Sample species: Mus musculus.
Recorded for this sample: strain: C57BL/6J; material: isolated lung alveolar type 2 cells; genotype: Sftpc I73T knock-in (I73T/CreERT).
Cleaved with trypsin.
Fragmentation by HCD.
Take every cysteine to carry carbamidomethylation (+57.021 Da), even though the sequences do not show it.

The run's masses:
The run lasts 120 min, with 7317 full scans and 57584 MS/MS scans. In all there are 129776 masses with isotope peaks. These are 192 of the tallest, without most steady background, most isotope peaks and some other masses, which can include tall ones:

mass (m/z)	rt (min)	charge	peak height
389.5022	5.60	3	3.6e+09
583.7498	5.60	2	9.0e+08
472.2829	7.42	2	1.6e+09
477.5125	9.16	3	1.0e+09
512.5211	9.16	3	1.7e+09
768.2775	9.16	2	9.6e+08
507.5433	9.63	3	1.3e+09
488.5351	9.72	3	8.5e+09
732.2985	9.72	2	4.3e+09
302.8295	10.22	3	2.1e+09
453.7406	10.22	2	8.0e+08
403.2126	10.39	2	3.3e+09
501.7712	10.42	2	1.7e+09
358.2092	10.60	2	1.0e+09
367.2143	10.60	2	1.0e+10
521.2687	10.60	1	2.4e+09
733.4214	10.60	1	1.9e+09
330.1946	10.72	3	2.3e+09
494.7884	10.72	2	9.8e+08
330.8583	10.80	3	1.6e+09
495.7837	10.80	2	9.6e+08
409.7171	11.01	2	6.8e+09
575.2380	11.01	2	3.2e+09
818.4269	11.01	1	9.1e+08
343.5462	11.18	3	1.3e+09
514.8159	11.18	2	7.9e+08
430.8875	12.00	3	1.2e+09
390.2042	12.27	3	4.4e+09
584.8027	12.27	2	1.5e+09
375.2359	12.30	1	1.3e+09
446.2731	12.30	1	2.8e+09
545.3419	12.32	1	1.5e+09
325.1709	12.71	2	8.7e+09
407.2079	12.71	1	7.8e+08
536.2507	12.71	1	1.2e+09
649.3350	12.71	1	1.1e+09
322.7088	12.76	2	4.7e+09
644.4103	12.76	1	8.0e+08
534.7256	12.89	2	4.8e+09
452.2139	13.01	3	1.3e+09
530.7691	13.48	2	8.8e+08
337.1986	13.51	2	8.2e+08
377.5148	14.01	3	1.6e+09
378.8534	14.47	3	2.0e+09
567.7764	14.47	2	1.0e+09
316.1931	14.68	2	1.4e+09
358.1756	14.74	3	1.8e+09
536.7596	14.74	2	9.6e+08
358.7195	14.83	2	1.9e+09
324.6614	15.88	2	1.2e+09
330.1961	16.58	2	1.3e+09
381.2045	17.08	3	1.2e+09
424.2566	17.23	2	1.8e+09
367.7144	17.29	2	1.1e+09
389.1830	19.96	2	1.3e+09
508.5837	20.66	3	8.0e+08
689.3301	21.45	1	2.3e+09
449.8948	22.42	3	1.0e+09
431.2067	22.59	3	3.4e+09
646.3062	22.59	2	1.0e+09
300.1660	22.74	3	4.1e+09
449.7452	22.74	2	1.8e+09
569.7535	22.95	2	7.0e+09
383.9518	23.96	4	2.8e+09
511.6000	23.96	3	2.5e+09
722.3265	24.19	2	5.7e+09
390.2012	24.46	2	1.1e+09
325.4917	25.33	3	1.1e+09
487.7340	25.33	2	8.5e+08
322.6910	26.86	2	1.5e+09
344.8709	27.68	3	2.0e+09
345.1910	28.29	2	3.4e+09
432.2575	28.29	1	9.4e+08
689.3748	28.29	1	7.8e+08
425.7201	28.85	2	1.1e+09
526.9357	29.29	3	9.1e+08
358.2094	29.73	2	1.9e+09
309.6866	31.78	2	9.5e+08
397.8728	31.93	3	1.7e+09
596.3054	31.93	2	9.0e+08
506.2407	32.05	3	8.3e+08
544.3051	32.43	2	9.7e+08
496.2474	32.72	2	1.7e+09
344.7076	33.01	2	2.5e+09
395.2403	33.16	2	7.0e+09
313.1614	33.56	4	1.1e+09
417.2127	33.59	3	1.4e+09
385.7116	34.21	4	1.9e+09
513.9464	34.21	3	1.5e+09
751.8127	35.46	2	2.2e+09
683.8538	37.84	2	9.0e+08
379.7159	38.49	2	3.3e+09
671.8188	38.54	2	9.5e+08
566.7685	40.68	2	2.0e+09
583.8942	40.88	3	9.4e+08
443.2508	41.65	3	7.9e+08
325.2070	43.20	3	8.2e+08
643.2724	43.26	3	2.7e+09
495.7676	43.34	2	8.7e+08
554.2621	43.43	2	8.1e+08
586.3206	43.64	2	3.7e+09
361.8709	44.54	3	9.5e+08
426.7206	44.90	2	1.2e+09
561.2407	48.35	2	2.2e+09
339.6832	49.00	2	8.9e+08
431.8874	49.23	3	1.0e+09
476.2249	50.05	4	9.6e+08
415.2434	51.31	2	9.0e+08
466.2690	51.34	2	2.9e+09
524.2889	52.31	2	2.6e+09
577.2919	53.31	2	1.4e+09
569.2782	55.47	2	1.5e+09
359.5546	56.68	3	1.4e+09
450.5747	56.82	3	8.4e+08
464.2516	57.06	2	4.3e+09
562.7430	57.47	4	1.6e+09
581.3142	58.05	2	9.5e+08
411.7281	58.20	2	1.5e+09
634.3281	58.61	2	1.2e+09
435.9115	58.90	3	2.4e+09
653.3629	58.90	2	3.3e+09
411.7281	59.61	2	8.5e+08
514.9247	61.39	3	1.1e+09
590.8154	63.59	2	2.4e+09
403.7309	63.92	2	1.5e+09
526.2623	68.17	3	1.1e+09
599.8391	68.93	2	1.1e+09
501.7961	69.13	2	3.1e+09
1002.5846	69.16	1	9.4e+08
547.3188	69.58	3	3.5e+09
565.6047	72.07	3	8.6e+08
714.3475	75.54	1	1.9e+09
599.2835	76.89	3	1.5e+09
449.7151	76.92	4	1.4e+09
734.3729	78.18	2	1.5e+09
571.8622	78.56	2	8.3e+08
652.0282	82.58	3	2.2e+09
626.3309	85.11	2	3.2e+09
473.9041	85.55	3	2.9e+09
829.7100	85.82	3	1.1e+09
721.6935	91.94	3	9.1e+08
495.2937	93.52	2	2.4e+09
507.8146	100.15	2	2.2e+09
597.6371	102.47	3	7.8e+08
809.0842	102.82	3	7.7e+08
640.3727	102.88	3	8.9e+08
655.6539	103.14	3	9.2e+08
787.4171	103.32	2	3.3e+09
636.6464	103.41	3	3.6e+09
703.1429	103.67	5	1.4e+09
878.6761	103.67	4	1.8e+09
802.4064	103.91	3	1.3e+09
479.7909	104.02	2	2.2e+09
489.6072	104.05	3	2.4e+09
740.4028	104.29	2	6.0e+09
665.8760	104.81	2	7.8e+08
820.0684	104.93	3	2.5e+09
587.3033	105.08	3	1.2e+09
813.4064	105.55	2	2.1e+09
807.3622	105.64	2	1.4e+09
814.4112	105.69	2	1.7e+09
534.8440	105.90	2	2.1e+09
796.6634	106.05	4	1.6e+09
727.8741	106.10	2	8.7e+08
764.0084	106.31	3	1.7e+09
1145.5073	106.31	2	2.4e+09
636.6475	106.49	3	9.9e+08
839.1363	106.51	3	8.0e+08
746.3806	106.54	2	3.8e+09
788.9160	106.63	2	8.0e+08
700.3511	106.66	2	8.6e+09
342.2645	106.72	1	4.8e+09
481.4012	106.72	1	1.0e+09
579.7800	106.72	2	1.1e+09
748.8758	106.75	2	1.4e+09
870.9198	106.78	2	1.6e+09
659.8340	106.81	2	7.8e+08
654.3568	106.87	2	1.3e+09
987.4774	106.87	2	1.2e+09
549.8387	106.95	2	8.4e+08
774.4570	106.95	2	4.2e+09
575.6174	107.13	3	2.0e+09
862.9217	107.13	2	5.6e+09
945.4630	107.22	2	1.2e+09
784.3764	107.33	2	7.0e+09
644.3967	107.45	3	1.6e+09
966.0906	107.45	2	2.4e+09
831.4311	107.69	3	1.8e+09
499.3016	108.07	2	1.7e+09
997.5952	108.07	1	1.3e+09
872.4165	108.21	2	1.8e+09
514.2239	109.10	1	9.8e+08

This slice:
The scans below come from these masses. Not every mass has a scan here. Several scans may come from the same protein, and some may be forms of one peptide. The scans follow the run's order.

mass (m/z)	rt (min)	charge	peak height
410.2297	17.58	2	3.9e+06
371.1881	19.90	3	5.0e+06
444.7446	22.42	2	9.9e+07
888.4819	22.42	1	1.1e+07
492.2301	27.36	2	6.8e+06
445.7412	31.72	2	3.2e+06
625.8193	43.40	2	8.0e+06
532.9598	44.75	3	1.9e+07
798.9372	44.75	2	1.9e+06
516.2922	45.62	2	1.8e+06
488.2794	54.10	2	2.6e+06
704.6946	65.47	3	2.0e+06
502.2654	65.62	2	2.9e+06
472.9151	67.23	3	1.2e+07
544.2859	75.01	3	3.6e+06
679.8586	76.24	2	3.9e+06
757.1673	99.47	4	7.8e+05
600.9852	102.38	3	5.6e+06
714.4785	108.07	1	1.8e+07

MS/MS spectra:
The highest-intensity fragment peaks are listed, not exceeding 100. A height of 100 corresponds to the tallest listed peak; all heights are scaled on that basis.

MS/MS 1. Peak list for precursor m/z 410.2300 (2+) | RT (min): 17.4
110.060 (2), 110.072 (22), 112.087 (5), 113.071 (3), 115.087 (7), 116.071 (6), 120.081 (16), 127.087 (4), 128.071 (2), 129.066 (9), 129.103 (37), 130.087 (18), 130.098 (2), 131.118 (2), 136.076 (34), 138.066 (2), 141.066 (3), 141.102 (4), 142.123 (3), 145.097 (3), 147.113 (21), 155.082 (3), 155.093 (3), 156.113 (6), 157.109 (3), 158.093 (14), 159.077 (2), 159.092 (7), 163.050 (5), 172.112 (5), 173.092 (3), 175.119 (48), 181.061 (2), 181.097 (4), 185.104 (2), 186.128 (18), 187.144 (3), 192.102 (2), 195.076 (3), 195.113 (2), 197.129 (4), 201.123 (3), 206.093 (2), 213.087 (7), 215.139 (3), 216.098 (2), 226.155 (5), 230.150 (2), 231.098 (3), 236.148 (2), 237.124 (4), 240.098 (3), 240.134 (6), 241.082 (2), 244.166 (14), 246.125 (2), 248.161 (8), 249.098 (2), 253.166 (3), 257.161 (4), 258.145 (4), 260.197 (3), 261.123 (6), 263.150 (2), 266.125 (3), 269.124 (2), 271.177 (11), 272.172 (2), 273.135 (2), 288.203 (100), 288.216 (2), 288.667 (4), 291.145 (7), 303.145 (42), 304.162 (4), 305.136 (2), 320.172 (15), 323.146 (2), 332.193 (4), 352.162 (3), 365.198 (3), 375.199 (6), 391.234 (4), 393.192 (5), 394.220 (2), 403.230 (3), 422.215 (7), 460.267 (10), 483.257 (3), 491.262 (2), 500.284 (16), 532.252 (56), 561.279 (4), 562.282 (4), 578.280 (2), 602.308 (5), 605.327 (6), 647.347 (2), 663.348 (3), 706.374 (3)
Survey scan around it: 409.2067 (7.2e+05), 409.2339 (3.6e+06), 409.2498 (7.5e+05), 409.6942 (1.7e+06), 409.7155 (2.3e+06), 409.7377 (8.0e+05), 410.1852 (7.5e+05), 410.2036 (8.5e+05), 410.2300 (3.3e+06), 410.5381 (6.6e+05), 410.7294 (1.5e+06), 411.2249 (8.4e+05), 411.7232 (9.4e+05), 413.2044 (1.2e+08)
Assignments: y1 +R (175.12), y2 +I (288.20), y5 +STE (605.33), y6 +T (706.37), b2 +IT (215.14), y1-H2O (157.11), y1-NH3 (158.09), y2-NH3 (271.18), y4-H2O (500.28), b2-H2O (197.13), a2 (187.14), imm. R-NH3 (112.09)
Suggested sequence: ITSTEIR (85%)
Source protein: 3222402P14Rik protein (Ppp2r3a, B2RXC8)

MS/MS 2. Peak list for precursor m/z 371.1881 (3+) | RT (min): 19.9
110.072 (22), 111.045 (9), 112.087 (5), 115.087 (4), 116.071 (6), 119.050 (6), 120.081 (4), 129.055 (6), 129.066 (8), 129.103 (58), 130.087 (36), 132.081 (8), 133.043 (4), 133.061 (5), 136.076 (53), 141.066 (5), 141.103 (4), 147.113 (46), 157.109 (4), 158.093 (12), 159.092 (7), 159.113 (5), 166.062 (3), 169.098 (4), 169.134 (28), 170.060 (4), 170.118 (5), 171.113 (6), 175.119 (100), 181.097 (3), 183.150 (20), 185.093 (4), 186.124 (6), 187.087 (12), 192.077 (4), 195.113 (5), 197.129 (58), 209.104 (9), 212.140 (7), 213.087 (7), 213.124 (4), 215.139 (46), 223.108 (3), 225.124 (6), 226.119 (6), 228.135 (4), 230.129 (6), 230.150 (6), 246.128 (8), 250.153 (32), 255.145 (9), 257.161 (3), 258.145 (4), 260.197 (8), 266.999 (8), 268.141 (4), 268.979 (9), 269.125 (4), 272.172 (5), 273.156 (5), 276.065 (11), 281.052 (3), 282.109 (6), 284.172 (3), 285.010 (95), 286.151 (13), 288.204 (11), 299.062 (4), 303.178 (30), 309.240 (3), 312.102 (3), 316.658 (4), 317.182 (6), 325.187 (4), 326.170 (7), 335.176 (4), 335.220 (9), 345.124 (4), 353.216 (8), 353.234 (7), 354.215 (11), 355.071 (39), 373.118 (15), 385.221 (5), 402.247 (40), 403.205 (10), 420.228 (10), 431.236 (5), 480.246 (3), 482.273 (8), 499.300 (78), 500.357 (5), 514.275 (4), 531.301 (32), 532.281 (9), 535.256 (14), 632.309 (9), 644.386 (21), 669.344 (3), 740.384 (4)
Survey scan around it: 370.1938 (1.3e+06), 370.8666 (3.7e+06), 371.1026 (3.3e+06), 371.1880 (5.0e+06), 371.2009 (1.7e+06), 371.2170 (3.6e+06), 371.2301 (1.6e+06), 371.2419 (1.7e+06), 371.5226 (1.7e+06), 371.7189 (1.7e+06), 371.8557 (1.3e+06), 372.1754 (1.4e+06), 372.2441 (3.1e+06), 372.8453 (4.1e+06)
Assignments: y1 +K (147.11), y2 +I (260.20), y3 +C (420.23), y4 +D (535.26), y5 +P (632.31), y5++ (316.66), b2 +KT (230.15), b3 +S (317.18), b4 +Y (480.25), y1-H2O (129.10), y1-NH3 (130.09), y3-NH3 (403.21), b2-H2O (212.14), b2-NH3 (213.12), imm. C(cam) (133.04), imm. Y (136.08)
Suggested sequence: KTSYPDCIK (99%)
Source protein: Serotransferrin (Tf, Q921I1)

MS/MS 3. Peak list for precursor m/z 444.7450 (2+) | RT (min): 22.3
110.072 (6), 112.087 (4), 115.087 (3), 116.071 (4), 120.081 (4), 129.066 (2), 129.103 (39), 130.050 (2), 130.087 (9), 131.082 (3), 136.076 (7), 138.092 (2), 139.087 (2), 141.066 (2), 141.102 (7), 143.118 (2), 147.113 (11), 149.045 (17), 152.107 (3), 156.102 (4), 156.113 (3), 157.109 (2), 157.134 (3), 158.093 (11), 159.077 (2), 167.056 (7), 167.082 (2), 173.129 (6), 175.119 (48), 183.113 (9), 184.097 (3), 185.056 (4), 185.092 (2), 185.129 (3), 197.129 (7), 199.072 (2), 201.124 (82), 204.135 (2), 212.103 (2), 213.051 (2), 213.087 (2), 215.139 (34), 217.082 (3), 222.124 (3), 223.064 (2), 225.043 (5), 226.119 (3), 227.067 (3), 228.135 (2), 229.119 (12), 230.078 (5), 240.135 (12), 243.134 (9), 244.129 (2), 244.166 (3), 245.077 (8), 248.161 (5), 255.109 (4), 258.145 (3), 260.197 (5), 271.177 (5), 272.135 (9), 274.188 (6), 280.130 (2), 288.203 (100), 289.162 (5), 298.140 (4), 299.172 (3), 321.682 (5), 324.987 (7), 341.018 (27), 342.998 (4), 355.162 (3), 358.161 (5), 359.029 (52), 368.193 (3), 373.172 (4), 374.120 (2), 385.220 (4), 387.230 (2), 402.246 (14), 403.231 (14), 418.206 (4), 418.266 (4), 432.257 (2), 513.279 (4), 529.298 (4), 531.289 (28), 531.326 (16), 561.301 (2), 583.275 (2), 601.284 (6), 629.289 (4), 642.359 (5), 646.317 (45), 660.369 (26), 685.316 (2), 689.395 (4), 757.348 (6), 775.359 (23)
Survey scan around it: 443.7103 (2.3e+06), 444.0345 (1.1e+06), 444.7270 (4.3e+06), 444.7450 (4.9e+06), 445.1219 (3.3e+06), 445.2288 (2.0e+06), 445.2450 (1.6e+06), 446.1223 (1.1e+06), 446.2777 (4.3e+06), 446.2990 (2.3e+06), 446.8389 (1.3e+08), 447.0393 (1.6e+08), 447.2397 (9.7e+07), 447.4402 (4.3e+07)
Assignments: y1 +R (175.12), y2 +I (288.20), y3 +D (403.23), y4 +K (531.33), y5 +E (660.37), y6++ +L (387.23), b2 +DL (229.12), b3 +E (358.16), b5 +KD (601.28), y1-H2O (157.11), y1-NH3 (158.09), y2-NH3 (271.18), y3-H2O (385.22), y5-H2O (642.36), y5-H2O++ (321.68), b5-H2O (583.28), a2 (201.12), internal EKD-H2O (355.16), internal EKD (373.17), imm. R-NH3 (112.09)
Suggested sequence: DLEKDIR (90%)

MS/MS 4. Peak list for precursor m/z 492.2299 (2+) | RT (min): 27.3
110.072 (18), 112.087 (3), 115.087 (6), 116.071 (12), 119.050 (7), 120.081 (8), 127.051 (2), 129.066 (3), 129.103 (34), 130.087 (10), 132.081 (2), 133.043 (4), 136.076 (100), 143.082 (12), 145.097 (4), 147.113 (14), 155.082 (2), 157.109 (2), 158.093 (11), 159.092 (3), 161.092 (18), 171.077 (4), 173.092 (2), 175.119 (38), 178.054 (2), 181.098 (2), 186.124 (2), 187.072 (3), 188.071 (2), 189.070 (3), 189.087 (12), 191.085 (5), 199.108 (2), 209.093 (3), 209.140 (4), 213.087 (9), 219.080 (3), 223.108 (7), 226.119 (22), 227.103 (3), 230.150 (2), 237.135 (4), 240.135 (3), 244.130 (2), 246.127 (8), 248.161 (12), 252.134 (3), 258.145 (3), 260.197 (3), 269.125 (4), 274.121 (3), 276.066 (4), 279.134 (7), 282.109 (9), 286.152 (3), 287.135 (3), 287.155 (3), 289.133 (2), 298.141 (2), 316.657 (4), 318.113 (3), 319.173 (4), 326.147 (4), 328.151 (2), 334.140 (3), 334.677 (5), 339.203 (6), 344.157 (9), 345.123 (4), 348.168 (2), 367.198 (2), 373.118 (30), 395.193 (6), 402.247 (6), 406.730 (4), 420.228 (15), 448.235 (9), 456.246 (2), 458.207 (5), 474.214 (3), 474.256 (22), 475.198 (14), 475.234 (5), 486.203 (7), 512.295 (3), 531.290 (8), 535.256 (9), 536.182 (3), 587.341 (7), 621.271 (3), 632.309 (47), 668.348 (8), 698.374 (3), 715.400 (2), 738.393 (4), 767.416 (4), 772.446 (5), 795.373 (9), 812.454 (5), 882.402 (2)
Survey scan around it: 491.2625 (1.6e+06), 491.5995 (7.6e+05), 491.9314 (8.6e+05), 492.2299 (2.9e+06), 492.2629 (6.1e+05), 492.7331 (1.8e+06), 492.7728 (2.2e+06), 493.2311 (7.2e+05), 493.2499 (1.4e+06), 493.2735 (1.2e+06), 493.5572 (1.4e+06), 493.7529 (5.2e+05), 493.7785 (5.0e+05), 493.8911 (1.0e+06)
Compared with scan 2, this peptide measures about 128.10 Da lighter. Recurring here: scan 2's y1, y2, y3, y4, y5 and y5++. Shifted by that mass: scan 2's b3 to 189.09 (b2 here).
Assignments: y1 +K (147.11), y2 +I (260.20), y3 +C (420.23), y4 +D (535.26), y5 +P (632.31), y5++ (316.66), y6 +Y (795.37), y7 +S (882.40), b2 +TS (189.09), y1-H2O (129.10), y1-NH3 (130.09), b2-H2O (171.08), b3-H2O (334.14), a2 (161.09), internal PDC (373.12), internal PDCI (486.20), internal YPDC (536.18), imm. C(cam) (133.04), imm. Y (136.08)
Suggested sequence: TSYPDCIK (99%)
Source protein: Serotransferrin (Tf, Q921I1)

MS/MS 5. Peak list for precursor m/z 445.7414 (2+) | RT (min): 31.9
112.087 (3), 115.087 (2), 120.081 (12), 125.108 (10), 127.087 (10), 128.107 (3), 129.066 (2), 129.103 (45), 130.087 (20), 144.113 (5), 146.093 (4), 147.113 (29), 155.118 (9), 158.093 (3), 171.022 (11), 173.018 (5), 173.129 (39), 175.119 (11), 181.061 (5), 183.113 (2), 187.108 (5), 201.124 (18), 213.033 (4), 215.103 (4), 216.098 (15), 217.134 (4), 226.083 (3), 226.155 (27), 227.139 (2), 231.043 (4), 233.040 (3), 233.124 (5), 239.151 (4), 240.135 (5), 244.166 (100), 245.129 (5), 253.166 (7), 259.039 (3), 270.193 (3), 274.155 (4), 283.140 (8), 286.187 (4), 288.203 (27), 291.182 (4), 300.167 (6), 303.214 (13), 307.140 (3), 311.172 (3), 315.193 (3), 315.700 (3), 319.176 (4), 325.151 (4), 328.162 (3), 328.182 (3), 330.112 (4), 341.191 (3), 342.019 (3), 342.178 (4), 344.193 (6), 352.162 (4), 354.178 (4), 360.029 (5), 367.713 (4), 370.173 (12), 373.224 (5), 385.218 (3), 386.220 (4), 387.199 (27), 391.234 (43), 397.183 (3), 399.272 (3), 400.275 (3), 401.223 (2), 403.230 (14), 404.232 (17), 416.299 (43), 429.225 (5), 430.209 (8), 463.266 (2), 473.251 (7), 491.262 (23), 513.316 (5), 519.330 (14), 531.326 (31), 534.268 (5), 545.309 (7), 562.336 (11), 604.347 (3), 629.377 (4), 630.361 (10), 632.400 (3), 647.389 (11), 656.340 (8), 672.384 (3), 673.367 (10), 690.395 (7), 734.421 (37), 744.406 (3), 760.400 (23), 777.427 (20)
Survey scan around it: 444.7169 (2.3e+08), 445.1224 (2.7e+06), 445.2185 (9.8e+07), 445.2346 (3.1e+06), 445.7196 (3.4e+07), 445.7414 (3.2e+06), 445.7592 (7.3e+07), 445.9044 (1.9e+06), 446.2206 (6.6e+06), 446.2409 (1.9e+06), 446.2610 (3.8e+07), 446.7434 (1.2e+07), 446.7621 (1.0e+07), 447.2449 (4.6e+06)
Assignments: none
Suggested sequence: no peptide assigned

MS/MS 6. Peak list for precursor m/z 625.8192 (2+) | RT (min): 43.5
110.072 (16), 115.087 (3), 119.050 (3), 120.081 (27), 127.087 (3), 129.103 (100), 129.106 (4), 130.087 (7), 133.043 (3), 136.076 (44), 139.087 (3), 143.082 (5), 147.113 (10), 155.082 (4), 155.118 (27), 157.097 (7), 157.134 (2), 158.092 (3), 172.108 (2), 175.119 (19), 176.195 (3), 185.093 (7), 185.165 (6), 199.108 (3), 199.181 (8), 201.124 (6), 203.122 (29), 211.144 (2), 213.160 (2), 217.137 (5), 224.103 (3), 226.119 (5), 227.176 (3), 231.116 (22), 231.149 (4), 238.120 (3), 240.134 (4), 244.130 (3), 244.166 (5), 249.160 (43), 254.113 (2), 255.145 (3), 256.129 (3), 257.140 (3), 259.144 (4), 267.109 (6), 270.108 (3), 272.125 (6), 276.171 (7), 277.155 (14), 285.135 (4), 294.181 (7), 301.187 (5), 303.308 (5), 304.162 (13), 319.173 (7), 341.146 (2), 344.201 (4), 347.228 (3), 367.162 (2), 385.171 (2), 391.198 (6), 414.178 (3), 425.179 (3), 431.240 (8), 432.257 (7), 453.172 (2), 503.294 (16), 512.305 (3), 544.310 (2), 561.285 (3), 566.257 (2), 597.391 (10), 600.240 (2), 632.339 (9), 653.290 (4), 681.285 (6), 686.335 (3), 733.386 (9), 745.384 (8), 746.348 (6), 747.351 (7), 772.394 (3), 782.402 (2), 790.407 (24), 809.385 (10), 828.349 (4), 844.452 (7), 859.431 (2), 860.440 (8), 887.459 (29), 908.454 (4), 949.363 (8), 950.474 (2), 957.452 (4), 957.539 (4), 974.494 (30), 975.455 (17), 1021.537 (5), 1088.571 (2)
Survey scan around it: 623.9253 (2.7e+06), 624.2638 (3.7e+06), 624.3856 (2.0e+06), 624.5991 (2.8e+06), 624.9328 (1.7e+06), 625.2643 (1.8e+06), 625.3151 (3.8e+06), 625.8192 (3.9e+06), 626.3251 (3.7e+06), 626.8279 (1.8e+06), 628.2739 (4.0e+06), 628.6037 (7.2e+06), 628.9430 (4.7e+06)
Assignments: y1 +R (175.12), y3 +SG (319.17), y4 +I (432.26), y5 +A (503.29), y6 +E (632.34), y7 +T (733.39), y8 +G (790.41), y9 +P (887.46), y10 +S (974.49), b2 +YI (277.16), y1-NH3 (158.09), y8-H2O (772.39), b2-H2O (259.14), a2 (249.16), internal PGT-H2O (238.12), internal PGT (256.13), internal PGTE (385.17), imm. Y (136.08)
Suggested sequence: YISPGTEAISGR (90%)
Source protein: Laminin subunit alpha-3 (Lama3, Q61789)

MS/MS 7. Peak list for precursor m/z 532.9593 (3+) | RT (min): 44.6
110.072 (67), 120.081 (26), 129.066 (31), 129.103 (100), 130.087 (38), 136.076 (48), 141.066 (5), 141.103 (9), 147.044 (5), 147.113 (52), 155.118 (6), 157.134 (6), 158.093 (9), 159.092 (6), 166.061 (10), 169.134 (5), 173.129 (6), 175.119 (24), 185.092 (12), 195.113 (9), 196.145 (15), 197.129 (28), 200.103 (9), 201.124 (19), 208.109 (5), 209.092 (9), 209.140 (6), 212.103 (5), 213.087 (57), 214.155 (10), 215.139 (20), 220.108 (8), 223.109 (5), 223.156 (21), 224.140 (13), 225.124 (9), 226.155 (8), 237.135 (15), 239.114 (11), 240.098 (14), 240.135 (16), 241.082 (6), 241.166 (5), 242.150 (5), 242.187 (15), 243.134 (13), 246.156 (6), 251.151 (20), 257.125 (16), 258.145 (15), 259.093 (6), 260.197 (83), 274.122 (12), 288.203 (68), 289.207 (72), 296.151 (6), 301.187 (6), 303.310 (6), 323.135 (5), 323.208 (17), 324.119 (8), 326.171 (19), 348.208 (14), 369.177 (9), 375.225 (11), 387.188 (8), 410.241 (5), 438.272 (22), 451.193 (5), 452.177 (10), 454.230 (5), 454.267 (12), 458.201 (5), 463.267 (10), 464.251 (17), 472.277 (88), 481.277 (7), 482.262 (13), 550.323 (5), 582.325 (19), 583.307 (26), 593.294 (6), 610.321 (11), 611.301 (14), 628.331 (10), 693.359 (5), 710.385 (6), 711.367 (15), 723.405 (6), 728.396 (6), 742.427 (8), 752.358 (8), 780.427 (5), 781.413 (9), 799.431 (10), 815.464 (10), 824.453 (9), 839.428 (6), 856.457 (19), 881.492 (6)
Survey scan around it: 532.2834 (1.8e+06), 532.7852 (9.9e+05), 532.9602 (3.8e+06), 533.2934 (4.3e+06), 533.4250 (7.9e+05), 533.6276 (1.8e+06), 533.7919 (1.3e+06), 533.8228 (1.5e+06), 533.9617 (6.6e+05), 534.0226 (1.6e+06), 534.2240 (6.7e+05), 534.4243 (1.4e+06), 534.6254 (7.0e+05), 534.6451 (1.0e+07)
Assignments: y1 +K (147.11), y2 +L (260.20), y3 +D (375.23), y4 +P (472.28), y6 +QQ (728.40), y7 +A (799.43), y8 +G (856.46), b2 +QL (242.15), b5 +KEE (628.33), y1-H2O (129.10), y1-NH3 (130.09), y2-H2O (242.19), y4-H2O (454.27), y5-H2O (582.33), y5-NH3 (583.31), y6-H2O (710.39), y6-NH3 (711.37), y8-NH3 (839.43), b2-H2O (224.14), b2-NH3 (225.12), b4-H2O (481.28), b4-NH3 (482.26), b5-H2O (610.32), b5-NH3 (611.30), b6-H2O (723.41), b7-H2O (780.43), b7-NH3 (781.41), a2 (214.16), internal GAQ (257.13), internal PDL (326.17), internal KEE-H2O (369.18), internal KEE (387.19), internal QPDL (454.23)
Suggested sequence: QLKEELGAQQPDLK (99%)
Source protein: Sepiapterin reductase (Spr, Q64105)

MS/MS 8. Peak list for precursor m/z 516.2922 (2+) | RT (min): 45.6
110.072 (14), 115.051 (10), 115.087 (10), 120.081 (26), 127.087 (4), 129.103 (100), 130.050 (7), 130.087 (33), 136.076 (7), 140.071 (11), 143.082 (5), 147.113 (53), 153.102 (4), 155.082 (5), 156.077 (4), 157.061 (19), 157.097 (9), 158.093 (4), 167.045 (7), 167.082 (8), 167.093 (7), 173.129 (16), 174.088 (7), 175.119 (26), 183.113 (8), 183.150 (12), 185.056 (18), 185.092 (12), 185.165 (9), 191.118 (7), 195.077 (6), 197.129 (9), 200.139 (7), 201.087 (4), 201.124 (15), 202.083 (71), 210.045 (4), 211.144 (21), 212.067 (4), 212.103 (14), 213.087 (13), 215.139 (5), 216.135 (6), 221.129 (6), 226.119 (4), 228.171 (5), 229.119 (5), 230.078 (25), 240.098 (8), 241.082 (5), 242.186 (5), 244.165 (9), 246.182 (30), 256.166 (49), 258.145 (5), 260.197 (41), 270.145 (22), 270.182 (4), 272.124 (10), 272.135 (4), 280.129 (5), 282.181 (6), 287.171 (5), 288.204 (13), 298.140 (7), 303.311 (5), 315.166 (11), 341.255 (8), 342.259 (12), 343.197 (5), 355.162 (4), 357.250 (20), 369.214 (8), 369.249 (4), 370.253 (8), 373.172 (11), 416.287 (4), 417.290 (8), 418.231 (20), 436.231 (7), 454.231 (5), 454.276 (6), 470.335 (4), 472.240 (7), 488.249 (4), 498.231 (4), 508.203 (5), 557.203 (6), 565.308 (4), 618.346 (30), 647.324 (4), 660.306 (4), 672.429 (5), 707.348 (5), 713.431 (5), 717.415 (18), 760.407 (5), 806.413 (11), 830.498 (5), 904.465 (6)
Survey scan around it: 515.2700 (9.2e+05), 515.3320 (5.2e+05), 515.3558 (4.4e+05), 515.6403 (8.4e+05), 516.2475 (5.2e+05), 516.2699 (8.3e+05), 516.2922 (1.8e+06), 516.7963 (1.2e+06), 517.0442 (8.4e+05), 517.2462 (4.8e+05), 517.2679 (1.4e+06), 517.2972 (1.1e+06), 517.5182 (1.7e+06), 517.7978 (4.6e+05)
Assignments: y1 +K (147.11), y2 +V (246.18), y4 +GD (418.23), y6 +TV (618.35), y7 +V (717.42), y8 +I (830.50), b2 +SN (202.08), b3 +I (315.17), y1-H2O (129.10), y1-NH3 (130.09), y2-H2O (228.17), y3-H2O (343.20), b2-NH3 (185.06), b3-NH3 (298.14), a2 (174.09), a3 (287.17), internal TVG (258.15), internal VGD (272.12), internal TVGD (373.17)
Suggested sequence: SNIVTVGDVK (99%)
Source protein: Utrophin (Utrn, E9Q6R7)

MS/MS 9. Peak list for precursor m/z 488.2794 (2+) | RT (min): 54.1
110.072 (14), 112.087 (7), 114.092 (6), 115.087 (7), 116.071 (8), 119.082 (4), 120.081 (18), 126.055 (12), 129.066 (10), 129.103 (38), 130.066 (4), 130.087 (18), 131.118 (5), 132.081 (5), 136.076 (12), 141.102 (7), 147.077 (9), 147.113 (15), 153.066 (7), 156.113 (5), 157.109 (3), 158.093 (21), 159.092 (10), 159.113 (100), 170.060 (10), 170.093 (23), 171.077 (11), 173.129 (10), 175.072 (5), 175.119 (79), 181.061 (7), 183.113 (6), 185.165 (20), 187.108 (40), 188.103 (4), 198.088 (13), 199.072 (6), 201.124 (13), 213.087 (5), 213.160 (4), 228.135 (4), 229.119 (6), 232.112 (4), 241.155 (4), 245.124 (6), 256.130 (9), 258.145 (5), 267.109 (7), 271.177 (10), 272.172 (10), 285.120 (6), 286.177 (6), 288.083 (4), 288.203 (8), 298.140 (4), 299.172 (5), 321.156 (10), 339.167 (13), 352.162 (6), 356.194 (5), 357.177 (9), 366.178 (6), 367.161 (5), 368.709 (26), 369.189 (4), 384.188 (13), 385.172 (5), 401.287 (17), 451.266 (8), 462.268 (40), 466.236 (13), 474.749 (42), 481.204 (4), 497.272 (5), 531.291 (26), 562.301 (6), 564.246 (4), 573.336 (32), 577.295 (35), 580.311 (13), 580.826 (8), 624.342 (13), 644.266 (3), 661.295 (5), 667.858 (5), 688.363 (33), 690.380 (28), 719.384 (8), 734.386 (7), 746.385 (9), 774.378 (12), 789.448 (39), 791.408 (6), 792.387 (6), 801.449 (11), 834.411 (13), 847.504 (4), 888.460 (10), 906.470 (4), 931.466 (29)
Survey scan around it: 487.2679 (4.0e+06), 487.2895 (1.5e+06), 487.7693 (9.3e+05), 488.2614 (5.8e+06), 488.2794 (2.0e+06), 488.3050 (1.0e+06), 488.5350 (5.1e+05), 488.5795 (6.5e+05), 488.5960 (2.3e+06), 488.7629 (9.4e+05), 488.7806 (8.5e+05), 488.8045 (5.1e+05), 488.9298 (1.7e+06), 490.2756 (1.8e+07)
Assignments: y1 +R (175.12), y4 +SLS (462.27), y5 +D (577.30), y6 +I (690.38), y7 +V (789.45), b2 +SV (187.11), b3 +V (286.18), y1-H2O (157.11), y1-NH3 (158.09), y2-NH3 (245.12), a2 (159.11), imm. R-NH3 (112.09)
Suggested sequence: SVVIDSLSR (98%)
Source protein: Laminin subunit alpha-3 (Lama3, Q61789)

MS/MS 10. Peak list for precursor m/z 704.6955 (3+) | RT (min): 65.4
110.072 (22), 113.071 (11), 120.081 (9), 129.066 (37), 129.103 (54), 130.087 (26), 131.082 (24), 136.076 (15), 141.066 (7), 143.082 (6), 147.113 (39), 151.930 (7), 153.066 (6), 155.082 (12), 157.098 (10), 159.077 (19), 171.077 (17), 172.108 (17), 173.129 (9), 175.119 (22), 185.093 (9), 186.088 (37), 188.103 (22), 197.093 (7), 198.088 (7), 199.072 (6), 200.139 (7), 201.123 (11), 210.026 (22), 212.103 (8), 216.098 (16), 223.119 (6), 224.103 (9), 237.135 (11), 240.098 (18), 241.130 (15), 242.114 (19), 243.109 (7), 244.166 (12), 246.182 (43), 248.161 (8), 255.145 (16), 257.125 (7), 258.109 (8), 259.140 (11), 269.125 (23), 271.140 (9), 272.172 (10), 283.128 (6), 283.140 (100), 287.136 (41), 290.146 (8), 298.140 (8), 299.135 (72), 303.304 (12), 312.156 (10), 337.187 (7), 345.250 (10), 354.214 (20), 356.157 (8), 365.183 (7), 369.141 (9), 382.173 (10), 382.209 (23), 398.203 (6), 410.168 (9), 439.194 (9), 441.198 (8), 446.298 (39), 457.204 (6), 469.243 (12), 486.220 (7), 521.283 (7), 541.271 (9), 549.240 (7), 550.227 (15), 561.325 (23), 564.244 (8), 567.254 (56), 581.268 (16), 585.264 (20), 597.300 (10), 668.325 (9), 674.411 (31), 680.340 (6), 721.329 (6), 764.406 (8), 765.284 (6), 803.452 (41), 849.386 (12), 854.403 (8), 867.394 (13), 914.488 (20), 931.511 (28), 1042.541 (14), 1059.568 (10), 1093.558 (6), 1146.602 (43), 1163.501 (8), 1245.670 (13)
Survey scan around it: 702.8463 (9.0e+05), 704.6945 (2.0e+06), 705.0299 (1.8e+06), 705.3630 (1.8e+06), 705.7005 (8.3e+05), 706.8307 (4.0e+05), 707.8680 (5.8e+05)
Assignments: y1 +K (147.11), y2 +V (246.18), y3 +V (345.25), y3++ (173.13), y4 +T (446.30), y5 +D (561.33), y6 +L (674.41), y7 +E (803.45), y8 +Q (931.51), y9 +Q (1059.57), y10 +S (1146.60), y11 +V (1245.67), y14++ +PGQ (764.41), b2 +GA (129.07), b3 +G (186.09), b4 +T (287.14), b6 +P(ox)G (457.20), b7 +Q (585.26), b10 +PGQ (867.39), y1-H2O (129.10), y1-NH3 (130.09), y8-NH3 (914.49), y9-NH3 (1042.54), y9-H2O++ (521.28), b4-H2O (269.13), b5-H2O (382.17), b6-H2O (439.19), b7-H2O (567.25), b9-H2O (721.33), b10-H2O (849.39), a4 (259.14), internal GT-CO (131.08), internal GT-H2O (141.07), internal P(ox)G-CO (143.08), internal PG (155.08), internal GT (159.08), internal P(ox)G (171.08), internal SQ-CO (188.10), internal SQ-H2O (198.09), internal TV (201.12), internal SQ (216.10), internal QE-H2O (240.10), internal QQ (257.13), internal QE (258.11), internal GQP (283.14), internal P(ox)GQ (299.14), internal PGQV (382.21), internal PGQVS (469.24), internal QELD (486.22), internal P(ox)GQPGQ (581.27), internal PGQVSQ (597.30)
Suggested sequence: GAGTP(ox)GQPGQVSQQELDTVVK (75%)
Source protein: Protein ERGIC-53 (Lman1, Q9D0F3), if the peptide is right

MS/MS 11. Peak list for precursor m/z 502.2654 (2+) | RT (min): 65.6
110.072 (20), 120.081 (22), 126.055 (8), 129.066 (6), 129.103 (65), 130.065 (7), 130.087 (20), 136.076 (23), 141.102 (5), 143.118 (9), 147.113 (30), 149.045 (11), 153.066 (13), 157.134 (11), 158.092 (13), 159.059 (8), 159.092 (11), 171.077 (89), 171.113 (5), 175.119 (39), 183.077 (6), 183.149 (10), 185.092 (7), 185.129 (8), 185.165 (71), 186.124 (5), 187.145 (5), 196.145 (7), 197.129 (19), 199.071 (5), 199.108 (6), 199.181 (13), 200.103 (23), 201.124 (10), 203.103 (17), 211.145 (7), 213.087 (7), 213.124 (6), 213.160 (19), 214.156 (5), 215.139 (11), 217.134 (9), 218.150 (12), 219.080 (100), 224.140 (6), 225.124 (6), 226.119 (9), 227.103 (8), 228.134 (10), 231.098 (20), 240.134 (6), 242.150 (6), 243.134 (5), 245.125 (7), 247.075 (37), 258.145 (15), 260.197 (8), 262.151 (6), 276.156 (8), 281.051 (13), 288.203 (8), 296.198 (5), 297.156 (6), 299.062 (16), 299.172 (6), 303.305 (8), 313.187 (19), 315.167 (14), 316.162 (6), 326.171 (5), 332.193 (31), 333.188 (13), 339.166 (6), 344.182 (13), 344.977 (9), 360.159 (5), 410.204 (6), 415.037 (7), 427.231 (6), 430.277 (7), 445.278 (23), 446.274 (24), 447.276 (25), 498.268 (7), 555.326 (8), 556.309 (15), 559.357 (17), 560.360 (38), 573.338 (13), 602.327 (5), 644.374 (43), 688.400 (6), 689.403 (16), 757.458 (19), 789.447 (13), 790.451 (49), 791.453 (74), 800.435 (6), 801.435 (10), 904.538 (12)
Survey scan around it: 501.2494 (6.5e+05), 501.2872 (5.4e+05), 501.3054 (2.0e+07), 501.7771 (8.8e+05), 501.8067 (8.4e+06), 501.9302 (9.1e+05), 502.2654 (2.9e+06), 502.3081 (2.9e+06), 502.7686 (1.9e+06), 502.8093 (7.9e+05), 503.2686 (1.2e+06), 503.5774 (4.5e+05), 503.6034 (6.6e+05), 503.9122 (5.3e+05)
Assignments: y1 +K (147.11), y2 +A (218.15), y3 +N (332.19), y4 +L (445.28), y5 +Q (573.34), y6 +A (644.37), y7 +L (757.46), b2 +DM (247.08), b3 +L (360.16), y1-H2O (129.10), y1-NH3 (130.09), y2-NH3 (201.12), y3-NH3 (315.17), y5-NH3 (556.31), a2 (219.08), internal LNA (299.17), internal LAQ (313.19), internal AQLN (427.23)
Suggested sequence: DMLAQLNAK (99%)
Source protein: Utrophin (Utrn, E9Q6R7)
Probably co-isolated: VLTEIIASR/2 at m/z 501.31, with y1 (175.12), b2 (213.16), y2 (262.15), y3 (333.19), y4 (446.27), y5 (559.36), y6 (688.40), y7 (789.45)

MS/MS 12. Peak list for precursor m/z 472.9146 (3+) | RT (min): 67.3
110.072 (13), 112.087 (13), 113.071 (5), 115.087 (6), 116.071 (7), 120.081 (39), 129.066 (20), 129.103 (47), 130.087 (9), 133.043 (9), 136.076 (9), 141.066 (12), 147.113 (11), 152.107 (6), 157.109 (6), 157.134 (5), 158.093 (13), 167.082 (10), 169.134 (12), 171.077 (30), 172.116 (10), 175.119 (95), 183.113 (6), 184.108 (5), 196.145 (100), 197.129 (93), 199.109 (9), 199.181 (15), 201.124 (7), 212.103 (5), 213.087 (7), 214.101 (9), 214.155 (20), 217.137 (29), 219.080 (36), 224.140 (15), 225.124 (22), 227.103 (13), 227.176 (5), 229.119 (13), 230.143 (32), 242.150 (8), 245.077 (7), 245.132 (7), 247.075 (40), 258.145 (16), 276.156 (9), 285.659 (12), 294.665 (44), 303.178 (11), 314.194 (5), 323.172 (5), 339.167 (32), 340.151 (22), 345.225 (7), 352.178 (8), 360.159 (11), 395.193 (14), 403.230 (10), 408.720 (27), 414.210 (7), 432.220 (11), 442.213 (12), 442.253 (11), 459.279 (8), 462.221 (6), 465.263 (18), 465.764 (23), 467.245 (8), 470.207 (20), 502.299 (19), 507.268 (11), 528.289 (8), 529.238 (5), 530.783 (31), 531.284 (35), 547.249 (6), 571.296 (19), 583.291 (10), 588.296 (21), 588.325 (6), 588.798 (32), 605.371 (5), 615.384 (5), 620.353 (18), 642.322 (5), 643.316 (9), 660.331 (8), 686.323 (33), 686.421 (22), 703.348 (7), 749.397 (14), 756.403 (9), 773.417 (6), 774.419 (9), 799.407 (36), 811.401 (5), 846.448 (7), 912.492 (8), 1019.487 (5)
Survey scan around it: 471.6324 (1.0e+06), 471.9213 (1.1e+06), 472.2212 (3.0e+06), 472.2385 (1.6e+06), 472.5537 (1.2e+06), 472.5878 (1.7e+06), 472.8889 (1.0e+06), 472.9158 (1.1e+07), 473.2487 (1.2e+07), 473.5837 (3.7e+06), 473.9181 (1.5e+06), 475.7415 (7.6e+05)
Assignments: y1 +R (175.12), y3 +QR (459.28), y3++ (230.14), y4 +E (588.33), y4++ (294.67), y5 +D (703.35), y5++ (352.18), y6++ +L (408.72), y7++ +I (465.26), y8++ +M (530.78), y9++ +D (588.30), b2 +QL (242.15), y1-H2O (157.11), y1-NH3 (158.09), y2-NH3 (314.19), y3-NH3 (442.25), y4-NH3 (571.30), y4-H2O++ (285.66), y5-NH3 (686.32), y6-NH3 (799.41), y7-NH3 (912.49), b2-H2O (224.14), b2-NH3 (225.12), b3-H2O (339.17), b3-NH3 (340.15), b4-H2O (470.21), b5-H2O (583.29), b7-H2O (811.40), a2 (214.16), internal LDM (360.16), internal EQR (414.21), internal DEQR (529.24), imm. R-NH3 (112.09), y8++ isotope (531.28)
Suggested sequence: QLDMILDEQRR (99%)
Source protein: Protein ERGIC-53 (Lman1, Q9D0F3)
Probably co-isolated: VPELFANR/2 at m/z 473.26, with b2 (197.13), y4 (507.27), y5 (620.35), y6 (749.40), y7 (846.45)

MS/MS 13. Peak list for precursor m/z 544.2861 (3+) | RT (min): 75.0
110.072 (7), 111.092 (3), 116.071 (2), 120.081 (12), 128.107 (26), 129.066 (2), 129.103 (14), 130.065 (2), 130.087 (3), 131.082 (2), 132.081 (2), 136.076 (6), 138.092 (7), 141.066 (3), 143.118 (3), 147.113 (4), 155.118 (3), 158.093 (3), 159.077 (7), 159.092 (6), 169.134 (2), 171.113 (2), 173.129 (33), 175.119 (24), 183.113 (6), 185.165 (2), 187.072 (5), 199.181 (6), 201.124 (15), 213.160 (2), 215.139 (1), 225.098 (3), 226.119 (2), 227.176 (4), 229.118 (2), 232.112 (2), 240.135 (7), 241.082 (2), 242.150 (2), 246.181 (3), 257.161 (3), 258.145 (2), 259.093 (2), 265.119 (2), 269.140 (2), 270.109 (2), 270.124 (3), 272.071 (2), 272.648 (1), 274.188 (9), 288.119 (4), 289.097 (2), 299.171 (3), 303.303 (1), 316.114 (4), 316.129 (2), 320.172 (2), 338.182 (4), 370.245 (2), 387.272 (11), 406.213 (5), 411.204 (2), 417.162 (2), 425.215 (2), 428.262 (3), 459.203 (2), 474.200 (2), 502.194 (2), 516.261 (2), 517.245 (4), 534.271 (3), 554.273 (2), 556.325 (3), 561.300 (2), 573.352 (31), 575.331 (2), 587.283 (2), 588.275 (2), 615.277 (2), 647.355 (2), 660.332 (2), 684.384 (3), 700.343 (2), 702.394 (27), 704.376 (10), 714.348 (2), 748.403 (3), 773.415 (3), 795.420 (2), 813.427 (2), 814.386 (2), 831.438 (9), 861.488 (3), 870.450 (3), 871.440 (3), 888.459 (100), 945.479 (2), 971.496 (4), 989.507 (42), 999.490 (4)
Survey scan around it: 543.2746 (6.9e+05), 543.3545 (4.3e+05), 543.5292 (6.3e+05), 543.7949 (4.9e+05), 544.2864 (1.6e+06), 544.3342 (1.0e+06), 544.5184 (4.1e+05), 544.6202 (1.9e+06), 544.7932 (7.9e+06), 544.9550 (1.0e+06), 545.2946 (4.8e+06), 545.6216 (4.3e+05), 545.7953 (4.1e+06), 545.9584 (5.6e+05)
Assignments: y1 +K (147.11), y2 +V (246.18), y3 +C (406.21), y4 +Q (534.27), y5 +I (647.36), y6 +G (704.38), b2 +SI (201.12), b3 +H (338.18), b4 +S (425.22), b6 +FQ (700.34), b7 +N (814.39), y1-H2O (129.10), y1-NH3 (130.09), y4-H2O (516.26), y4-NH3 (517.25), b2-H2O (183.11), b3-H2O (320.17), b5-H2O (554.27), a2 (173.13), internal GIQ (299.17), internal GIQC (459.20), imm. H (110.07), imm. F (120.08)
Suggested sequence: SIHSFQNLGIQCVK (99%)
Source protein: Transcription factor p65 (Rela, Q04207)
Probably co-isolated: VTGEEWLVR/2 at m/z 544.79, with y1 (175.12), b3 (258.15), y2 (274.19), y3 (387.27), y4 (573.35), y5 (702.39), y6 (831.44), y7 (888.46), y8 (989.51)

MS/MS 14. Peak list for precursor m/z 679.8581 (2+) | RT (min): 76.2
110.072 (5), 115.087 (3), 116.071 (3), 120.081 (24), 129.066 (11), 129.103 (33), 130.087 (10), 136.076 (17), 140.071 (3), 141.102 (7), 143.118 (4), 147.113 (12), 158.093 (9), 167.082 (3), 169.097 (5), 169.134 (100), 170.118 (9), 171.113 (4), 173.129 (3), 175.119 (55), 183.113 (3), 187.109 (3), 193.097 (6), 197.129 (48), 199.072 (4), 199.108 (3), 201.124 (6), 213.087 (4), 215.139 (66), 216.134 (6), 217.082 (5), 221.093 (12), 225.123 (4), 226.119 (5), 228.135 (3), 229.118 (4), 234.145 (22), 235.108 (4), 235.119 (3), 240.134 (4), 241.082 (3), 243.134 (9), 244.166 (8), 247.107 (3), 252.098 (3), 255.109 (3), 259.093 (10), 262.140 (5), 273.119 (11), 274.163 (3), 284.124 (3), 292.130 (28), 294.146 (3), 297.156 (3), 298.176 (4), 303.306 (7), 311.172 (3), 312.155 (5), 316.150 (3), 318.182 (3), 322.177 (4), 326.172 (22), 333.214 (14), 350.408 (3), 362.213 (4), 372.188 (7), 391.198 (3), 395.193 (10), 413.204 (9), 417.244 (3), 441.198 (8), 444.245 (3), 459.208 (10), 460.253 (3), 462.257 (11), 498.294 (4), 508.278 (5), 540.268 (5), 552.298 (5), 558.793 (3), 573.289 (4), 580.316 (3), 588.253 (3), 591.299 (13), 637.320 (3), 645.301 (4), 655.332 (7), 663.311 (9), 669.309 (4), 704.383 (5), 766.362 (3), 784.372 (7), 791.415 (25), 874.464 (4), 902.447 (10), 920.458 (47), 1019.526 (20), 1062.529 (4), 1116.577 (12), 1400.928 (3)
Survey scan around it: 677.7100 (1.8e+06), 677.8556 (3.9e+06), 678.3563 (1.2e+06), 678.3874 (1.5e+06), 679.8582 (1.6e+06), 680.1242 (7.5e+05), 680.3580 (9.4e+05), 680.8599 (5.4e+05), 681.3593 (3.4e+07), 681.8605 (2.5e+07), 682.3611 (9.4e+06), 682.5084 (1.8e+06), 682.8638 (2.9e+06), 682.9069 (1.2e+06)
Assignments: y1 +K (147.11), y2 +S (234.15), y3 +V (333.21), y4 +E (462.26), y5 +E (591.30), y6 +I (704.38), y7 +S (791.42), y8 +E (920.46), y9 +V (1019.53), y10 +P (1116.58), y10++ (558.79), b2 +EI (243.13), b6 (655.33), y1-H2O (129.10), y1-NH3 (130.09), y2-H2O (216.13), y4-H2O (444.25), y5-H2O (573.29), y8-H2O (902.45), b2-H2O (225.12), b3-H2O (322.18), b6-H2O (637.32), a2 (215.14), internal VES (316.15), internal PVE (326.17), internal PVES (413.20), internal ESIE (459.21)
Suggested sequence: EIPVESIEEVSK (99%)
Source protein: Protein O-GlcNAcase (Oga, Q9EQQ9)

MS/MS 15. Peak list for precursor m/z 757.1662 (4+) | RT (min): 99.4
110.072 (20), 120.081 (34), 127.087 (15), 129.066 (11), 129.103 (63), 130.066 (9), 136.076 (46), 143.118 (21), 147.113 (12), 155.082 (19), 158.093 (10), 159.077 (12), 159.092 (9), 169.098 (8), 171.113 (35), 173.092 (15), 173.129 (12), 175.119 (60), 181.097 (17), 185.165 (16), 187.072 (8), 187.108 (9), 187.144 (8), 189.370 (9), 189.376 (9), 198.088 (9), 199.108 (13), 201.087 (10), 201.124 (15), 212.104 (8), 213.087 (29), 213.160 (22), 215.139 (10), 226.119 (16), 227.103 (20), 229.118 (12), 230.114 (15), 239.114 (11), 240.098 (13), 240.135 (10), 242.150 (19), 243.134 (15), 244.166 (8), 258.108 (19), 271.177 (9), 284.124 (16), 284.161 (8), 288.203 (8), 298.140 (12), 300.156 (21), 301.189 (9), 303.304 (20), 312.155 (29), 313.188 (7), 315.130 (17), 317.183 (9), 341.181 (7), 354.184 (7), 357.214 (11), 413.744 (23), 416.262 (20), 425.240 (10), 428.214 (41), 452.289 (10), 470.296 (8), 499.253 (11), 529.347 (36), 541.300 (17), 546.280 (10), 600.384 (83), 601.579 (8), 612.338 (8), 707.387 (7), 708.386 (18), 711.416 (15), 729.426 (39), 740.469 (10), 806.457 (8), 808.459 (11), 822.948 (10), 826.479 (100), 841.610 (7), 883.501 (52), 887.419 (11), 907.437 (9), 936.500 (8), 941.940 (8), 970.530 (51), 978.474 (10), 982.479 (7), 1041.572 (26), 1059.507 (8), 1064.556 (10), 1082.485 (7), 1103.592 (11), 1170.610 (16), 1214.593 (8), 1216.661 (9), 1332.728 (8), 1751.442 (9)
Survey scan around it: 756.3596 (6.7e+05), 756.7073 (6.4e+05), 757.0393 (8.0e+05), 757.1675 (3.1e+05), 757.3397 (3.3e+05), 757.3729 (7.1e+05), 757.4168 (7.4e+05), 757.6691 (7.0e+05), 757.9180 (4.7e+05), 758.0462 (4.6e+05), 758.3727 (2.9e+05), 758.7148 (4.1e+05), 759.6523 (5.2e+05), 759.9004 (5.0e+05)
Assignments: y1 +R (175.12), y2 +I (288.20), y3 +Q (416.26), y4 +I (529.35), y5 +A (600.38), y6 +E (729.43), y7 +P (826.48), y7++ (413.74), y8 +G (883.50), y9 +S (970.53), y10 +A (1041.57), y11 +E (1170.61), b2 +LG (171.11), b3 +E (300.16), b4 +Q (428.21), b5 +I (541.30), b6 +A (612.34), b12 (1332.73), y1-NH3 (158.09), y2-NH3 (271.18), a2 (143.12), internal GP-CO (127.09), internal GP (155.08), internal AS (159.08), internal VI-CO (185.17), internal GE (187.07), internal PE-CO (199.11), internal VE-CO (201.12), internal PD (213.09), internal VI (213.16), internal QP (226.12), internal PE (227.10), internal VE (229.12), internal QI (242.15), internal GPE (284.12), internal PEA (298.14), internal PDV (312.16), internal QIA (313.19), internal PDVI (425.24), imm. H (110.07)
Suggested sequence: LGEQIAVVHEKQPDVIVEASGPEAIQIR (99%)
Source protein: Utrophin (Utrn, E9Q6R7)
Probably co-isolated: EAGGNYTPALTEQEVYAQVAR/3 at m/z 756.37, with b2 (201.09), b3 (258.11), b4 (315.13), y6 (707.39), y7 (806.46)

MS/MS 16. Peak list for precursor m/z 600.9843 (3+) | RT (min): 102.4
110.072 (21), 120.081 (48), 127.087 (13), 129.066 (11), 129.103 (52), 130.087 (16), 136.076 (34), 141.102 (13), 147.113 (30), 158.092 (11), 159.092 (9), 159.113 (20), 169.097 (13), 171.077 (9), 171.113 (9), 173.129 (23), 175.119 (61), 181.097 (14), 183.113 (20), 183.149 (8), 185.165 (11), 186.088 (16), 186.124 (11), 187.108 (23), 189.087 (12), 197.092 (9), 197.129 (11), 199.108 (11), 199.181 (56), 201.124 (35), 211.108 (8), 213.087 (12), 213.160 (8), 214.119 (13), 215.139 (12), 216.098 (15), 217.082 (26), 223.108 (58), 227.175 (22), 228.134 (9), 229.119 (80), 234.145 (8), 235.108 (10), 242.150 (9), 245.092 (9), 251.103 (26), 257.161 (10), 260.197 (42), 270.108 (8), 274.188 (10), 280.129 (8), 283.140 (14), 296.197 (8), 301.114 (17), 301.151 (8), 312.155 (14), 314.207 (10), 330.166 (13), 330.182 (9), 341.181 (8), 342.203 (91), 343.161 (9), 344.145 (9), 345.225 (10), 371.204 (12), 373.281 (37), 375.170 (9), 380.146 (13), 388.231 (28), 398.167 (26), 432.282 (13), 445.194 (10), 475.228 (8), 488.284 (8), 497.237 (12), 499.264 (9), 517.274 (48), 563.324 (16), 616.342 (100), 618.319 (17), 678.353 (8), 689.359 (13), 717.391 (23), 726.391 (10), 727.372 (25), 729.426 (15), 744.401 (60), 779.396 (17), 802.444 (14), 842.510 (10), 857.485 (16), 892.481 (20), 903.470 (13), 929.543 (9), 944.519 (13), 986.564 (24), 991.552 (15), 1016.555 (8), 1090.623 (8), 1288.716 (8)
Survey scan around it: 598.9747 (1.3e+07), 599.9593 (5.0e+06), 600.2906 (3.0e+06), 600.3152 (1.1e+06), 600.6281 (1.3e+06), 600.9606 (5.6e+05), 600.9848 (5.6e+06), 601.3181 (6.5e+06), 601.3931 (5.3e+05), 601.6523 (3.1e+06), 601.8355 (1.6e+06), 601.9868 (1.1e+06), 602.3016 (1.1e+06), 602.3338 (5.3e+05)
Assignments: y1 +R (175.12), y2 +V (274.19), y3 +N (388.23), y4 +E (517.27), y5 +V (616.34), y6 +Q (744.40), y7 +L (857.49), y8 +S (944.52), b2 +LL (227.18), b3 +S (314.21), y1-NH3 (158.09), y2-NH3 (257.16), y3-NH3 (371.20), y4-H2O (499.26), y6-H2O (726.39), y6-NH3 (727.37), b3-H2O (296.20), a2 (199.18), internal LSE-H2O (312.16), internal LSE (330.17), internal VEN (343.16), internal LDD (344.15), internal SELD (445.19)
Suggested sequence: LLSELDDASLQVENVR (99%)
Source protein: Utrophin (Utrn, E9Q6R7)

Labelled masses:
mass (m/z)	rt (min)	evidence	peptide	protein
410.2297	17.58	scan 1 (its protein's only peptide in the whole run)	ITSTEIR	Ppp2r3a (rests on one peptide)
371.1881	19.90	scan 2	KTSYPDCIK	Tf
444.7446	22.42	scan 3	DLEKDIR	-
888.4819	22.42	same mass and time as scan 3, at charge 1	DLEKDIR	-
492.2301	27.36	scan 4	TSYPDCIK	Tf
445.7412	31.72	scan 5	unknown	-
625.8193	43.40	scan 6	YISPGTEAISGR	Lama3
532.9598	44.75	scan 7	QLKEELGAQQPDLK	Spr
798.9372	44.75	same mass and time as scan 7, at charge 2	QLKEELGAQQPDLK	Spr
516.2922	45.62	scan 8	SNIVTVGDVK	Utrn
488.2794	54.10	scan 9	SVVIDSLSR	Lama3
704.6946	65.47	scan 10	GAGTP(ox)GQPGQVSQQELDTVVK (uncertain)	Lman1, if the peptide is right
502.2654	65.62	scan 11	DMLAQLNAK	Utrn
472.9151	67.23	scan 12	QLDMILDEQRR	Lman1
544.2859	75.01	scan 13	SIHSFQNLGIQCVK	Rela
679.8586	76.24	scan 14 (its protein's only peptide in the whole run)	EIPVESIEEVSK	Oga (rests on one peptide)
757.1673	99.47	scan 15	LGEQIAVVHEKQPDVIVEASGPEAIQIR	Utrn
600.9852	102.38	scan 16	LLSELDDASLQVENVR	Utrn
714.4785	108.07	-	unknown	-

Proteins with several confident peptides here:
- Scans 2 and 4: 2 peptides of Serotransferrin (Tf, Q921I1). These scans cover residues 61-69 of its 697 residues.
- Scans 6 and 9: 2 peptides of Laminin subunit alpha-3 (Lama3, Q61789). These scans cover residues 788-799 and 1000-1008 of its 3330 residues.
- Scans 8, 11, 15 and 16: 4 peptides of Utrophin (Utrn, E9Q6R7). These scans cover residues 1693-1708, 1920-1956 and 2249-2258 of its 3430 residues.